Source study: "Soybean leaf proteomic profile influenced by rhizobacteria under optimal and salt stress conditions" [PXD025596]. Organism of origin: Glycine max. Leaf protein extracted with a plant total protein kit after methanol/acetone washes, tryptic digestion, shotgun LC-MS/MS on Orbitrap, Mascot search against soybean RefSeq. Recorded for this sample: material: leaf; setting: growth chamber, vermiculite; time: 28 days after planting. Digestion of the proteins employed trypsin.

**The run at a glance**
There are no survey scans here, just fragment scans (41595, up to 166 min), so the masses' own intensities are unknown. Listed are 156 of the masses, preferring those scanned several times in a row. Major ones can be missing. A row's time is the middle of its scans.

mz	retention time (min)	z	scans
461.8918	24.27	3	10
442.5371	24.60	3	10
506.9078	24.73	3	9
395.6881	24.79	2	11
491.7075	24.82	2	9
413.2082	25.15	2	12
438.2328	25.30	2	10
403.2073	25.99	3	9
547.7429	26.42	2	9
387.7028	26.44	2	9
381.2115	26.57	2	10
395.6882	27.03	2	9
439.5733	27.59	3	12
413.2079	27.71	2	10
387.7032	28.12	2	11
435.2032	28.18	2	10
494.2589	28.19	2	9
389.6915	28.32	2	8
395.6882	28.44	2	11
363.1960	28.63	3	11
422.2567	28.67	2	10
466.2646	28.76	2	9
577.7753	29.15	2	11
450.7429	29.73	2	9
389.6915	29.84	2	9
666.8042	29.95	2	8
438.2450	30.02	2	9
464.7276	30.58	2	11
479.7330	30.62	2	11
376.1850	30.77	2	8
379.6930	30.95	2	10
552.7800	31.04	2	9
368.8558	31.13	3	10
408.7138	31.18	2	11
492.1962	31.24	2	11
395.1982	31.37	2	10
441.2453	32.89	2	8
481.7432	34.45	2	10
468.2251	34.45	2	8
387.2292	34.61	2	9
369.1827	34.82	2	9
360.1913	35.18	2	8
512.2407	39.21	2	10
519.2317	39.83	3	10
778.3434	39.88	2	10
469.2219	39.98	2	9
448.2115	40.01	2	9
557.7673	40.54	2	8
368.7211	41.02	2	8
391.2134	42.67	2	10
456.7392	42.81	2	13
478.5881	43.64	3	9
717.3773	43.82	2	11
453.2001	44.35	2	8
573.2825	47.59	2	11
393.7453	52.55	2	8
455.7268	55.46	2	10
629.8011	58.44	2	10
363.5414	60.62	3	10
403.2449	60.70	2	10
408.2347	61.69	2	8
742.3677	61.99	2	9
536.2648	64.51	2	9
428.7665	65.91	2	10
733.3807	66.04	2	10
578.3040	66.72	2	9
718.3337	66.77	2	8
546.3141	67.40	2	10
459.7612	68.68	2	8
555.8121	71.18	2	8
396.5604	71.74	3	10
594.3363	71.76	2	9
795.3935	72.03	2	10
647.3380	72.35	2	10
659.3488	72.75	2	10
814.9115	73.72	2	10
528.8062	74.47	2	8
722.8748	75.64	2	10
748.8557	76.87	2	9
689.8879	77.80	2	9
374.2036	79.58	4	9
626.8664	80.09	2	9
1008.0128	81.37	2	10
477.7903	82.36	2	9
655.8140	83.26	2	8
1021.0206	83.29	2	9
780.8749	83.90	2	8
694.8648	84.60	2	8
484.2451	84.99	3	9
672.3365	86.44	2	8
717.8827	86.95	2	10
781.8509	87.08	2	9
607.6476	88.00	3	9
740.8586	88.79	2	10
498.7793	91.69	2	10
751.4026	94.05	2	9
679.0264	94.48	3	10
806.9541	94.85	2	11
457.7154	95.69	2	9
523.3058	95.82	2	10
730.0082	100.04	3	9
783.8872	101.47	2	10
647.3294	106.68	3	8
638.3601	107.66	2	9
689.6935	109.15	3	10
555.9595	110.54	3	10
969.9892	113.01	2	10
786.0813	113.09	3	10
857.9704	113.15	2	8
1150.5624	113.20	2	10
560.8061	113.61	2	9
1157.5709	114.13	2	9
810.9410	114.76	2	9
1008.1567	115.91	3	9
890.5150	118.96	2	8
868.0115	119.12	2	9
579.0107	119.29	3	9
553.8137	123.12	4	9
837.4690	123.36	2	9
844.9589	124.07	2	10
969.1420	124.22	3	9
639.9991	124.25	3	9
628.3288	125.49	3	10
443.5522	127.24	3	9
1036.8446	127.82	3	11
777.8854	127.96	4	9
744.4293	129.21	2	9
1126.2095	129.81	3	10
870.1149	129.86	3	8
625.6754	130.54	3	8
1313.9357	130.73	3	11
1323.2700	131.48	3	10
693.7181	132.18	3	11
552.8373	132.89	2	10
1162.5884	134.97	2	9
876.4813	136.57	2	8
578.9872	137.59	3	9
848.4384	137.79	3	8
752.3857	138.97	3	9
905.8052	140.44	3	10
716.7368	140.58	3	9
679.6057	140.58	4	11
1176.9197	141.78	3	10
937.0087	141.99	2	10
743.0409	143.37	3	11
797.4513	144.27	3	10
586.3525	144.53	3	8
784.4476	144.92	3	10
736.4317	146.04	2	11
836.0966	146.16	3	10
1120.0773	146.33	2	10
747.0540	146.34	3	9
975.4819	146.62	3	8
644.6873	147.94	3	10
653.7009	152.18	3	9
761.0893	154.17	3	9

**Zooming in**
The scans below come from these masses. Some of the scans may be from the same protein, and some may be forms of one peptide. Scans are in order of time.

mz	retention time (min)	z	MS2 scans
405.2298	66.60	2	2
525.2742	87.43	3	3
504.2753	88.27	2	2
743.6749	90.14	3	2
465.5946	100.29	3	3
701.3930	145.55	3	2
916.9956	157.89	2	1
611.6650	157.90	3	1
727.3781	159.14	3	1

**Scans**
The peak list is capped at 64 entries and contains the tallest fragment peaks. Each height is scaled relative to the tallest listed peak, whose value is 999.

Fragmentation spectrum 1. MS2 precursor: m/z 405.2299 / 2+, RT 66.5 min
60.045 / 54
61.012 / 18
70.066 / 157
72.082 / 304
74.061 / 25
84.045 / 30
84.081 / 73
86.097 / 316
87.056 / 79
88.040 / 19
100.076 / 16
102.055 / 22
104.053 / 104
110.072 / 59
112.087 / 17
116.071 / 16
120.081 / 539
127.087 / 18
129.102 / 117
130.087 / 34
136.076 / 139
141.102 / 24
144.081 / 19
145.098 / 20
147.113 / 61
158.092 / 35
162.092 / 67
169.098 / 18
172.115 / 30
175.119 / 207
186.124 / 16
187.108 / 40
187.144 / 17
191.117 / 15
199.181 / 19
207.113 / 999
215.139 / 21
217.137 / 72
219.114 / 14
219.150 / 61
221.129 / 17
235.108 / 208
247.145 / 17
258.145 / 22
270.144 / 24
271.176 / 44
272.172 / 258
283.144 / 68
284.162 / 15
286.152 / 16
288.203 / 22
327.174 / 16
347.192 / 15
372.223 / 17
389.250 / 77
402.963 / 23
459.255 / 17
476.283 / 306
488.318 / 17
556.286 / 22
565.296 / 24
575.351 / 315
What each peak is: 175.12 -> y_1, 288.20 -> y_2, 389.25 -> y_3, 476.28 -> y_4, 575.35 -> y_5, 235.11 -> b_2, 158.09 -> y_1-NH3, 271.18 -> y_2-NH3, 372.22 -> y_3-NH3, 459.26 -> y_4-NH3, 60.05 -> a_1, 207.11 -> a_2, 169.10 -> int VS-H2O, 187.11 -> int VS, 187.14 -> int TL-CO, 215.14 -> int TL, 219.15 -> int FV-CO, 247.15 -> int FV, 72.08 -> imm. V, 74.06 -> imm. T, 86.10 -> imm. L/I, 112.09 -> imm. R-NH3, 120.08 -> imm. F
Peptide: SFVSTLR
P(correct): 85%
Alternatives: another sequence or form - 15%

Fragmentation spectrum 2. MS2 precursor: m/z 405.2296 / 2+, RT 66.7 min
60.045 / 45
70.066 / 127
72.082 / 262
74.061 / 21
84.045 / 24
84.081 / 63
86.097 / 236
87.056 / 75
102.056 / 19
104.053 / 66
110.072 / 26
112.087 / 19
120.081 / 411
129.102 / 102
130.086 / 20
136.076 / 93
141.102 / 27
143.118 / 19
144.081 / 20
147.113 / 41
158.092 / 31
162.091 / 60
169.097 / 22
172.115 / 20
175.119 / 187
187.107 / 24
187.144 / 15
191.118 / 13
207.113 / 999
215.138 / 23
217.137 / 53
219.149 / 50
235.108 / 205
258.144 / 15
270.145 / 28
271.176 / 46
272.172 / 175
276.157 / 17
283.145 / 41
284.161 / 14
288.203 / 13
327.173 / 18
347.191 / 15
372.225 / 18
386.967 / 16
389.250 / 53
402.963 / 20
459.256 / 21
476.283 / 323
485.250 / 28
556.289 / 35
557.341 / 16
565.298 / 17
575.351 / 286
The same precursor as scan 1 and at about the same time. Recurring here: that scan's b_2, y_1, y_2, y_3, y_4 and y_5.
What each peak is: 175.12 -> y_1, 288.20 -> y_2, 389.25 -> y_3, 476.28 -> y_4, 575.35 -> y_5, 235.11 -> b_2, 158.09 -> y_1-NH3, 271.18 -> y_2-NH3, 372.23 -> y_3-NH3, 459.26 -> y_4-NH3, 557.34 -> y_5-H2O, 60.05 -> a_1, 207.11 -> a_2, 169.10 -> int VS-H2O, 187.11 -> int VS, 187.14 -> int TL-CO, 215.14 -> int TL, 72.08 -> imm. V, 74.06 -> imm. T, 86.10 -> imm. L/I, 112.09 -> imm. R-NH3, 120.08 -> imm. F
Peptide: SFVSTLR
P(correct): 90%

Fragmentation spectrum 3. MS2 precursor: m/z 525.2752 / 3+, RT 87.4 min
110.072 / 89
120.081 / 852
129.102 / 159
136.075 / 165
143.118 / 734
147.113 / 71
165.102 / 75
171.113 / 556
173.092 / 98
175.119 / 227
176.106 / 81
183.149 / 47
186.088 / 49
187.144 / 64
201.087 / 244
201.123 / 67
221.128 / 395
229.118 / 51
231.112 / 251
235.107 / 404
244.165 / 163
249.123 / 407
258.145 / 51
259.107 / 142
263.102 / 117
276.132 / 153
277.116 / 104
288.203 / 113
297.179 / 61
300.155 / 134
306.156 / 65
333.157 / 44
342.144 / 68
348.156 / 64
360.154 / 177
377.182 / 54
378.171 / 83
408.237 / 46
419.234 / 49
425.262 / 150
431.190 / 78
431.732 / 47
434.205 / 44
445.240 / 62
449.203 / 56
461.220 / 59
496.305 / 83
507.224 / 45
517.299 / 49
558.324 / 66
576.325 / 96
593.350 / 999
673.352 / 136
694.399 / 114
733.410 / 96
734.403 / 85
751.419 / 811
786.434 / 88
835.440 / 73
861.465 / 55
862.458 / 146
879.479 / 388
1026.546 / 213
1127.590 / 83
What each peak is: 175.12 -> y_1, 288.20 -> y_2, 425.26 -> y_3, 593.35 -> y_5, 297.18 -> y_5(2+), 694.40 -> y_6, 751.42 -> y_7, 879.48 -> y_8, 1026.55 -> y_9, 1127.59 -> y_10, 171.11 -> b_2, 300.16 -> b_3, 408.24 -> y_3-NH3, 576.33 -> y_5-NH3, 733.41 -> y_7-H2O, 861.47 -> y_8-H2O, 862.46 -> y_8-NH3, 431.73 -> y_8-NH3(2+), 143.12 -> a_2, 173.09 -> int AE-CO, 186.09 -> int QG, 201.09 -> int AE, 221.13 -> int FT-CO, 231.11 -> int FT-H2O, 249.12 -> int FT, 259.11 -> int EF-H2O, 276.13 -> int FQ, 277.12 -> int EF, 306.16 -> int PAH, 333.16 -> int FQG, 348.16 -> int AEF, 377.18 -> int TFQ, 434.21 -> int TFQG, 449.20 -> int AEFT, 110.07 -> imm. H, 120.08 -> imm. F
Peptide: VAEFTFQGTPAHLR
P(correct): 99%

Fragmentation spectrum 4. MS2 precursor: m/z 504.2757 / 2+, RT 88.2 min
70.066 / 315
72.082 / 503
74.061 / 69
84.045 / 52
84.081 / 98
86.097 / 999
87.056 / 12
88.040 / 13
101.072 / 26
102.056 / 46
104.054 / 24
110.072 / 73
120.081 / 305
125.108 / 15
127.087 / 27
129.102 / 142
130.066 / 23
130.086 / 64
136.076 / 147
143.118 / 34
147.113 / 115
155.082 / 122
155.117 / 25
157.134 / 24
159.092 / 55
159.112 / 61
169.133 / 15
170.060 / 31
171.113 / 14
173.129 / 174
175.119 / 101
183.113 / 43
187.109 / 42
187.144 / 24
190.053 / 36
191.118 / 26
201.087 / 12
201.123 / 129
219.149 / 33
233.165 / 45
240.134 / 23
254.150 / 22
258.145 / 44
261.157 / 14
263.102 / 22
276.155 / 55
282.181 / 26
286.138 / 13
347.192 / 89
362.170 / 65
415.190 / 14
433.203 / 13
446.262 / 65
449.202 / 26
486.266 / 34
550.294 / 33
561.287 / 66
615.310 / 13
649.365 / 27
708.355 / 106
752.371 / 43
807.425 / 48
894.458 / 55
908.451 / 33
What each peak is: 147.11 -> y_1, 276.16 -> y_2, 347.19 -> y_3, 446.26 -> y_4, 561.29 -> y_5, 708.36 -> y_6, 807.43 -> y_7, 894.46 -> y_8, 201.12 -> b_2, 129.10 -> y_1-H2O, 130.09 -> y_1-NH3, 258.15 -> y_2-H2O, 183.11 -> b_2-H2O, 282.18 -> b_3-H2O, 173.13 -> a_2, 143.12 -> int VA-CO, 159.11 -> int SV-CO, 171.11 -> int VA, 187.11 -> int SV, 201.09 -> int AE, 263.10 -> int FD, 286.14 -> int DVA, 362.17 -> int VFD, 449.20 -> int SVFD, 72.08 -> imm. V, 84.05 -> imm. E-H2O, 84.08 -> imm. K-NH3, 86.10 -> imm. L/I, 88.04 -> imm. D, 102.06 -> imm. E, 120.08 -> imm. F
Peptide: LSVFDVAEK
P(correct): 99%

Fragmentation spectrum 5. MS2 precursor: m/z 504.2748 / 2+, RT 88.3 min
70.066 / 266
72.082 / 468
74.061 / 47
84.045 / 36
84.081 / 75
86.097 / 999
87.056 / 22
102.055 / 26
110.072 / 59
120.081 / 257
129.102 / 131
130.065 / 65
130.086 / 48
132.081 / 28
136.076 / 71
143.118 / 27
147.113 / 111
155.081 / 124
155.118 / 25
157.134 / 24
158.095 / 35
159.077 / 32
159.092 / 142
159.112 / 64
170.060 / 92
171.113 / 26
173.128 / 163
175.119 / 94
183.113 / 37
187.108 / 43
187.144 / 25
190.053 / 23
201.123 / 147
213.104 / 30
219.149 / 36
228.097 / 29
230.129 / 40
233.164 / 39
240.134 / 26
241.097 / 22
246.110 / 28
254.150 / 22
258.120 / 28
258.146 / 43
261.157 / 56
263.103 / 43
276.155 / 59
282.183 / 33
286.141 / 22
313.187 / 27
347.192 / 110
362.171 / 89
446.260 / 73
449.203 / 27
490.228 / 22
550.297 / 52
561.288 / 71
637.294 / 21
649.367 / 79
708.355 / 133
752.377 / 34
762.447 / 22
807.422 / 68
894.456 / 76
Same precursor as scan 4 and at about the same time. Shared peaks include scan 4's y_1, y_2, y_3, y_4, y_5, y_6, y_7 and y_8.
What each peak is: 147.11 -> y_1, 276.16 -> y_2, 347.19 -> y_3, 446.26 -> y_4, 561.29 -> y_5, 708.36 -> y_6, 807.42 -> y_7, 894.46 -> y_8, 201.12 -> b_2, 129.10 -> y_1-H2O, 130.09 -> y_1-NH3, 258.15 -> y_2-H2O, 183.11 -> b_2-H2O, 282.18 -> b_3-H2O, 173.13 -> a_2, 143.12 -> int VA-CO, 159.11 -> int SV-CO, 171.11 -> int VA, 187.11 -> int SV, 263.10 -> int FD, 286.14 -> int DVA, 362.17 -> int VFD, 449.20 -> int SVFD, 72.08 -> imm. V, 84.05 -> imm. E-H2O, 84.08 -> imm. K-NH3, 86.10 -> imm. L/I, 102.06 -> imm. E, 120.08 -> imm. F
Peptide: LSVFDVAEK
P(correct): 99%

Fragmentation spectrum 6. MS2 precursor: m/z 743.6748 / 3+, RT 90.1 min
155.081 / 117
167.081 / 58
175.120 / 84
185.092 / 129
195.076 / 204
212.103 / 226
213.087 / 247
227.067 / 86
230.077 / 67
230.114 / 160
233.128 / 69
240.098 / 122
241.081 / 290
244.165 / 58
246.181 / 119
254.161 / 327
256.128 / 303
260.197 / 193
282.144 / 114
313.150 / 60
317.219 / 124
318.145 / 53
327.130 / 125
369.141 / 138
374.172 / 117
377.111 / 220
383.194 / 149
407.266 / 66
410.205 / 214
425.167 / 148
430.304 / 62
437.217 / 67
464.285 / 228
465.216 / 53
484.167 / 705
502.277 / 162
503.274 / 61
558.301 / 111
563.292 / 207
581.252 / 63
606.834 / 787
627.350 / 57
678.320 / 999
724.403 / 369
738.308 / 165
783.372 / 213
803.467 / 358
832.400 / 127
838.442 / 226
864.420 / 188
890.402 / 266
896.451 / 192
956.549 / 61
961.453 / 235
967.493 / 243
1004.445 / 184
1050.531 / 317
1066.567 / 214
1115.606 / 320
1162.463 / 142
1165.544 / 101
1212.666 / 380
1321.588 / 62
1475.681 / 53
What each peak is: 260.20 -> y_2, 407.27 -> y_3, 464.29 -> y_4, 627.35 -> y_5, 724.40 -> y_6, 838.44 -> y_7, 1050.53 -> y_9, 1165.54 -> y_10, 864.42 -> y_15(2+), 240.10 -> b_2-H2O, 241.08 -> b_2-NH3, 369.14 -> b_3-H2O, 484.17 -> b_4-H2O, 738.31 -> b_6-NH3, 1162.46 -> b_10-NH3, 581.25 -> b_10-H2O(2+), 230.11 -> a_2, 318.15 -> int PYG, 327.13 -> int PDN, 425.17 -> int PPDD, 465.22 -> int PYGF, 563.29 -> int PRPPD, 678.32 -> int PRPPDD
Peptide: QEEDPRPPDDPDNPYGFLK
P(correct): 99%

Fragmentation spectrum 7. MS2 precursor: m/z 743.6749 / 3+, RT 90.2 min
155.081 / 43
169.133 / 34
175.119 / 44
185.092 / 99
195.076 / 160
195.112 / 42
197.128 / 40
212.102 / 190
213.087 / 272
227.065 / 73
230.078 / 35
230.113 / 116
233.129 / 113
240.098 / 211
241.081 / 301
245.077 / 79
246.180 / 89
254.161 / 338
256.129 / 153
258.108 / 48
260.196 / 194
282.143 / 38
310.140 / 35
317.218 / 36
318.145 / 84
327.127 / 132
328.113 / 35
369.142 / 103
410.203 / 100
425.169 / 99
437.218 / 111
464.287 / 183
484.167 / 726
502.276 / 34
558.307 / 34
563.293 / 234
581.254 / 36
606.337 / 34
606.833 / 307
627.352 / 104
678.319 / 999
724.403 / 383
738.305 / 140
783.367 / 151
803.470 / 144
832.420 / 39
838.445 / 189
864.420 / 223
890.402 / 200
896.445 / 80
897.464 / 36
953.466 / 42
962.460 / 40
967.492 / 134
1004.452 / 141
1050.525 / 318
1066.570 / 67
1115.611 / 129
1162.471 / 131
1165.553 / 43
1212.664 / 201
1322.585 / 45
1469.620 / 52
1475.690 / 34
The same precursor as scan 6 and at about the same time. Recurring here: that scan's y_2, y_4, y_5, y_6, y_7, y_9, y_10 and y_15(2+).
What each peak is: 260.20 -> y_2, 464.29 -> y_4, 627.35 -> y_5, 724.40 -> y_6, 838.45 -> y_7, 953.47 -> y_8, 1050.53 -> y_9, 1165.55 -> y_10, 864.42 -> y_15(2+), 258.11 -> b_2, 240.10 -> b_2-H2O, 241.08 -> b_2-NH3, 369.14 -> b_3-H2O, 484.17 -> b_4-H2O, 738.31 -> b_6-NH3, 1162.47 -> b_10-NH3, 230.11 -> a_2, 310.14 -> int PPD, 318.15 -> int PYG, 327.13 -> int PDN, 328.11 -> int PDD, 425.17 -> int PPDD, 563.29 -> int PRPPD, 678.32 -> int PRPPDD
Peptide: QEEDPRPPDDPDNPYGFLK
P(correct): 99%

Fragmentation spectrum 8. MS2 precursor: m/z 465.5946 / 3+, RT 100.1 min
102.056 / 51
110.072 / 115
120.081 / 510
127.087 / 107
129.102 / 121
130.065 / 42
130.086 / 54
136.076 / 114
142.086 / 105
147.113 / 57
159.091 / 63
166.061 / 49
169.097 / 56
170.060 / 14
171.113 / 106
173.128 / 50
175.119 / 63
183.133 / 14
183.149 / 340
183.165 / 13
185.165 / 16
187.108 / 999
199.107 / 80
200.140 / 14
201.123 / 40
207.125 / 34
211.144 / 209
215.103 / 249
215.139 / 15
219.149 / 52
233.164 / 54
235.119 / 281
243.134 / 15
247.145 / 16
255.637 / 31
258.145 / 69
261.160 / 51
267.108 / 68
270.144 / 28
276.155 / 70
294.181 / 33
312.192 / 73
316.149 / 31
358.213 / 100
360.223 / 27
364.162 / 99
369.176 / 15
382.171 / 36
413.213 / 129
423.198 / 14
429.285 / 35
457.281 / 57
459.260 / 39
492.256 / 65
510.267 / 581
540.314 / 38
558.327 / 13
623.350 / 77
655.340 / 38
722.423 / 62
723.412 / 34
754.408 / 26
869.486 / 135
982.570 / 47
What each peak is: 147.11 -> y_1, 276.16 -> y_2, 413.21 -> y_3, 510.27 -> y_4, 255.64 -> y_4(2+), 623.35 -> y_5, 722.42 -> y_6, 869.49 -> y_7, 540.31 -> y_9(2+), 215.10 -> b_2, 316.15 -> b_3, 982.57 -> b_9, 129.10 -> y_1-H2O, 130.09 -> y_1-NH3, 258.15 -> y_2-H2O, 492.26 -> y_4-H2O, 655.34 -> b_6-H2O, 754.41 -> b_7-H2O, 187.11 -> a_2, 171.11 -> int TP-CO, 173.13 -> int VT-CO, 183.15 -> int PL-CO, 199.11 -> int TP, 201.12 -> int VT, 207.13 -> int PH-CO, 211.14 -> int PL, 219.15 -> int FV-CO, 233.16 -> int LF-CO, 235.12 -> int PH, 247.15 -> int FV, 261.16 -> int LF, 267.11 -> int HE, 294.18 -> int TPL-H2O, 312.19 -> int TPL, 358.21 -> int PLF, 364.16 -> int PHE, 457.28 -> int PLFV, 459.26 -> int TPLF, 102.06 -> imm. E, 110.07 -> imm. H, 120.08 -> imm. F
Peptide: DVTPLFVIPHEK
P(correct): 99%

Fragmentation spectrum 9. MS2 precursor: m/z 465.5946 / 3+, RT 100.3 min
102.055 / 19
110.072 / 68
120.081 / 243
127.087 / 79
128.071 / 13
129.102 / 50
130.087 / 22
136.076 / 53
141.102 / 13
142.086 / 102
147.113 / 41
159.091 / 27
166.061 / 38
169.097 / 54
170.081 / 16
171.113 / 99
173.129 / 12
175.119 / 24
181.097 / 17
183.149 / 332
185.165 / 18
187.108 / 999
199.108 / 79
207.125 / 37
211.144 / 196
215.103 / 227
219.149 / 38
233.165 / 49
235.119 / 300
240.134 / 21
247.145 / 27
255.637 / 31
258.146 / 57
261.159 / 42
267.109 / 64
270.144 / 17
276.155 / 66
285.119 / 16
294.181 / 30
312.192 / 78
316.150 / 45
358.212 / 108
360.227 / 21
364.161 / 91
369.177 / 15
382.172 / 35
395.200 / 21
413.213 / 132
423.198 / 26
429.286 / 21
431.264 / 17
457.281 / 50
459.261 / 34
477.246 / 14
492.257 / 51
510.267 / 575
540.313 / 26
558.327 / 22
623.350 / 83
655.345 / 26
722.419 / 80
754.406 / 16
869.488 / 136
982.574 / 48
The same precursor as scan 8 and at about the same time. The peaks in common include that scan's y_2, y_3, y_4, y_4(2+), y_5, y_6, y_7 and y_9(2+).
What each peak is: 147.11 -> y_1, 276.16 -> y_2, 413.21 -> y_3, 510.27 -> y_4, 255.64 -> y_4(2+), 623.35 -> y_5, 722.42 -> y_6, 869.49 -> y_7, 540.31 -> y_9(2+), 215.10 -> b_2, 316.15 -> b_3, 129.10 -> y_1-H2O, 130.09 -> y_1-NH3, 258.15 -> y_2-H2O, 492.26 -> y_4-H2O, 655.35 -> b_6-H2O, 754.41 -> b_7-H2O, 187.11 -> a_2, 171.11 -> int TP-CO, 181.10 -> int TP-H2O, 183.15 -> int PL-CO, 199.11 -> int TP, 207.13 -> int PH-CO, 211.14 -> int PL, 219.15 -> int FV-CO, 233.17 -> int LF-CO, 235.12 -> int PH, 247.15 -> int FV, 261.16 -> int LF, 267.11 -> int HE, 294.18 -> int TPL-H2O, 312.19 -> int TPL, 358.21 -> int PLF, 360.23 -> int LFV, 364.16 -> int PHE, 457.28 -> int PLFV, 459.26 -> int TPLF, 477.25 -> int IPHE, 102.06 -> imm. E, 110.07 -> imm. H, 120.08 -> imm. F
Peptide: DVTPLFVIPHEK
P(correct): 99%

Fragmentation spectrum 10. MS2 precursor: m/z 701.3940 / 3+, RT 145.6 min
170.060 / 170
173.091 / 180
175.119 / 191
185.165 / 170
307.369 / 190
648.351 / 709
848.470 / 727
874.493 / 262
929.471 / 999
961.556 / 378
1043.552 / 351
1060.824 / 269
What each peak is: 175.12 -> y_1, 648.35 -> y_5, 848.47 -> y_7, 961.56 -> y_8, 929.47 -> b_9, 173.09 -> int TA
Peptide: LRDGVTATDLVLTVTQMLR
P(correct): 90%

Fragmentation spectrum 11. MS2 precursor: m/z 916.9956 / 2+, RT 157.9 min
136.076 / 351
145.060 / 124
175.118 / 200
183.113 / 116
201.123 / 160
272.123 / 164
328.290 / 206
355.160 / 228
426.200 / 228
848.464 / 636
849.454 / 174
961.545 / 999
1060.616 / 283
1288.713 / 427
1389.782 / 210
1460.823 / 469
Against scan 10, the neutral mass is about 269.18 Da lighter. Shared peaks include that scan's y_1, y_7 and y_8.
What each peak is: 175.12 -> y_1, 848.46 -> y_7, 961.55 -> y_8, 1060.62 -> y_9, 1288.71 -> y_11, 1389.78 -> y_12, 1460.82 -> y_13, 272.12 -> b_3, 355.16 -> b_4-H2O, 426.20 -> b_5-H2O, 145.06 -> a_2, 183.11 -> int VT-H2O, 201.12 -> int VT
Peptide: DGVTATDLVLTVTQMLR
P(correct): 99%

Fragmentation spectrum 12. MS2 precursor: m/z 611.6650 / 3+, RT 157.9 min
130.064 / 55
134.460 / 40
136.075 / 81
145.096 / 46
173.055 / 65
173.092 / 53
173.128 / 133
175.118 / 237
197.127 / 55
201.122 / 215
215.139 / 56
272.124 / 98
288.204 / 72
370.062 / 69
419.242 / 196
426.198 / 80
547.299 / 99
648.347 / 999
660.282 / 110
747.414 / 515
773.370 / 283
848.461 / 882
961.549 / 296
The same neutral mass as scan 11, in a different charge state and at about the same time. Recurring here: that scan's b_3, y_1, y_7 and y_8.
What each peak is: 175.12 -> y_1, 288.20 -> y_2, 419.24 -> y_3, 547.30 -> y_4, 648.35 -> y_5, 747.41 -> y_6, 848.46 -> y_7, 961.55 -> y_8, 173.06 -> b_2, 272.12 -> b_3, 660.28 -> b_7, 773.37 -> b_8, 426.20 -> b_5-H2O, 145.10 -> int TA-CO, 173.09 -> int TA, 173.13 -> int VT-CO, 197.13 -> int LT-H2O, 201.12 -> int VT, 215.14 -> int LT
Peptide: DGVTATDLVLTVTQMLR
P(correct): 99%

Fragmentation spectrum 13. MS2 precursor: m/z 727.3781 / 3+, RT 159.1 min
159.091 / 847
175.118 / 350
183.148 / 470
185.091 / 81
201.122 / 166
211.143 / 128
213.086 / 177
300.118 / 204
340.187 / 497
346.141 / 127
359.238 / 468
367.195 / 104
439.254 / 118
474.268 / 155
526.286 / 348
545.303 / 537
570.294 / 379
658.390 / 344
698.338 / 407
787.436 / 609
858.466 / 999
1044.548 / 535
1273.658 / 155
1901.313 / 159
What each peak is: 175.12 -> y_1, 359.24 -> y_3, 474.27 -> y_4, 545.30 -> y_5, 658.39 -> y_6, 787.44 -> y_7, 858.47 -> y_8, 1044.55 -> y_9, 698.34 -> b_7, 183.15 -> int LP-CO, 185.09 -> int DP-CO, 201.12 -> int SL, 211.14 -> int LP, 213.09 -> int DP, 300.12 -> int PDS, 340.19 -> int PIE, 439.25 -> int PIEV, 526.29 -> int PDSLL, 159.09 -> imm. W
Peptide: GDPDSLLPIEVWAEIADAIR
P(correct): 90%

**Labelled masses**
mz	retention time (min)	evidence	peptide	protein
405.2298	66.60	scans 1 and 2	SFVSTLR	Aconitate hydratase (I1J8H1)
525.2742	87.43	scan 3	VAEFTFQGTPAHLR	Aconitate hydratase (I1J8H1)
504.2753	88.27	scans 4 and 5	LSVFDVAEK	Aconitate hydratase (I1J8H1)
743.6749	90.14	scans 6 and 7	QEEDPRPPDDPDNPYGFLK	Photosynthetic NDH subunit of subcomplex B 1, chloroplastic (I1KGT1)
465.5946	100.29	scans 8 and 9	DVTPLFVIPHEK	Photosynthetic NDH subunit of subcomplex B 1, chloroplastic (I1KGT1)
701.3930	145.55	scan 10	LRDGVTATDLVLTVTQMLR	Aconitate hydratase (I1J8H1)
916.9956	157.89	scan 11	DGVTATDLVLTVTQMLR	Aconitate hydratase (I1J8H1)
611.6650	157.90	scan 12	DGVTATDLVLTVTQMLR	Aconitate hydratase (I1J8H1)
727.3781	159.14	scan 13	GDPDSLLPIEVWAEIADAIR	Photosynthetic NDH subunit of subcomplex B 1, chloroplastic (I1KGT1)

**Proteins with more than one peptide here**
- Scans 1, 2, 3, 4, 5, 10, 11 and 12: 5 peptides of Aconitate hydratase (LOC100499625, I1J8H1). These scans cover residues 256-274, 417-430, 756-764 and 867-873 of its 901 residues.
- Scans 6, 7, 8, 9 and 13: 3 peptides of Photosynthetic NDH subunit of subcomplex B 1, chloroplastic (LOC100803710, I1KGT1). These scans cover residues 84-102 and 330-361 of its 467 residues.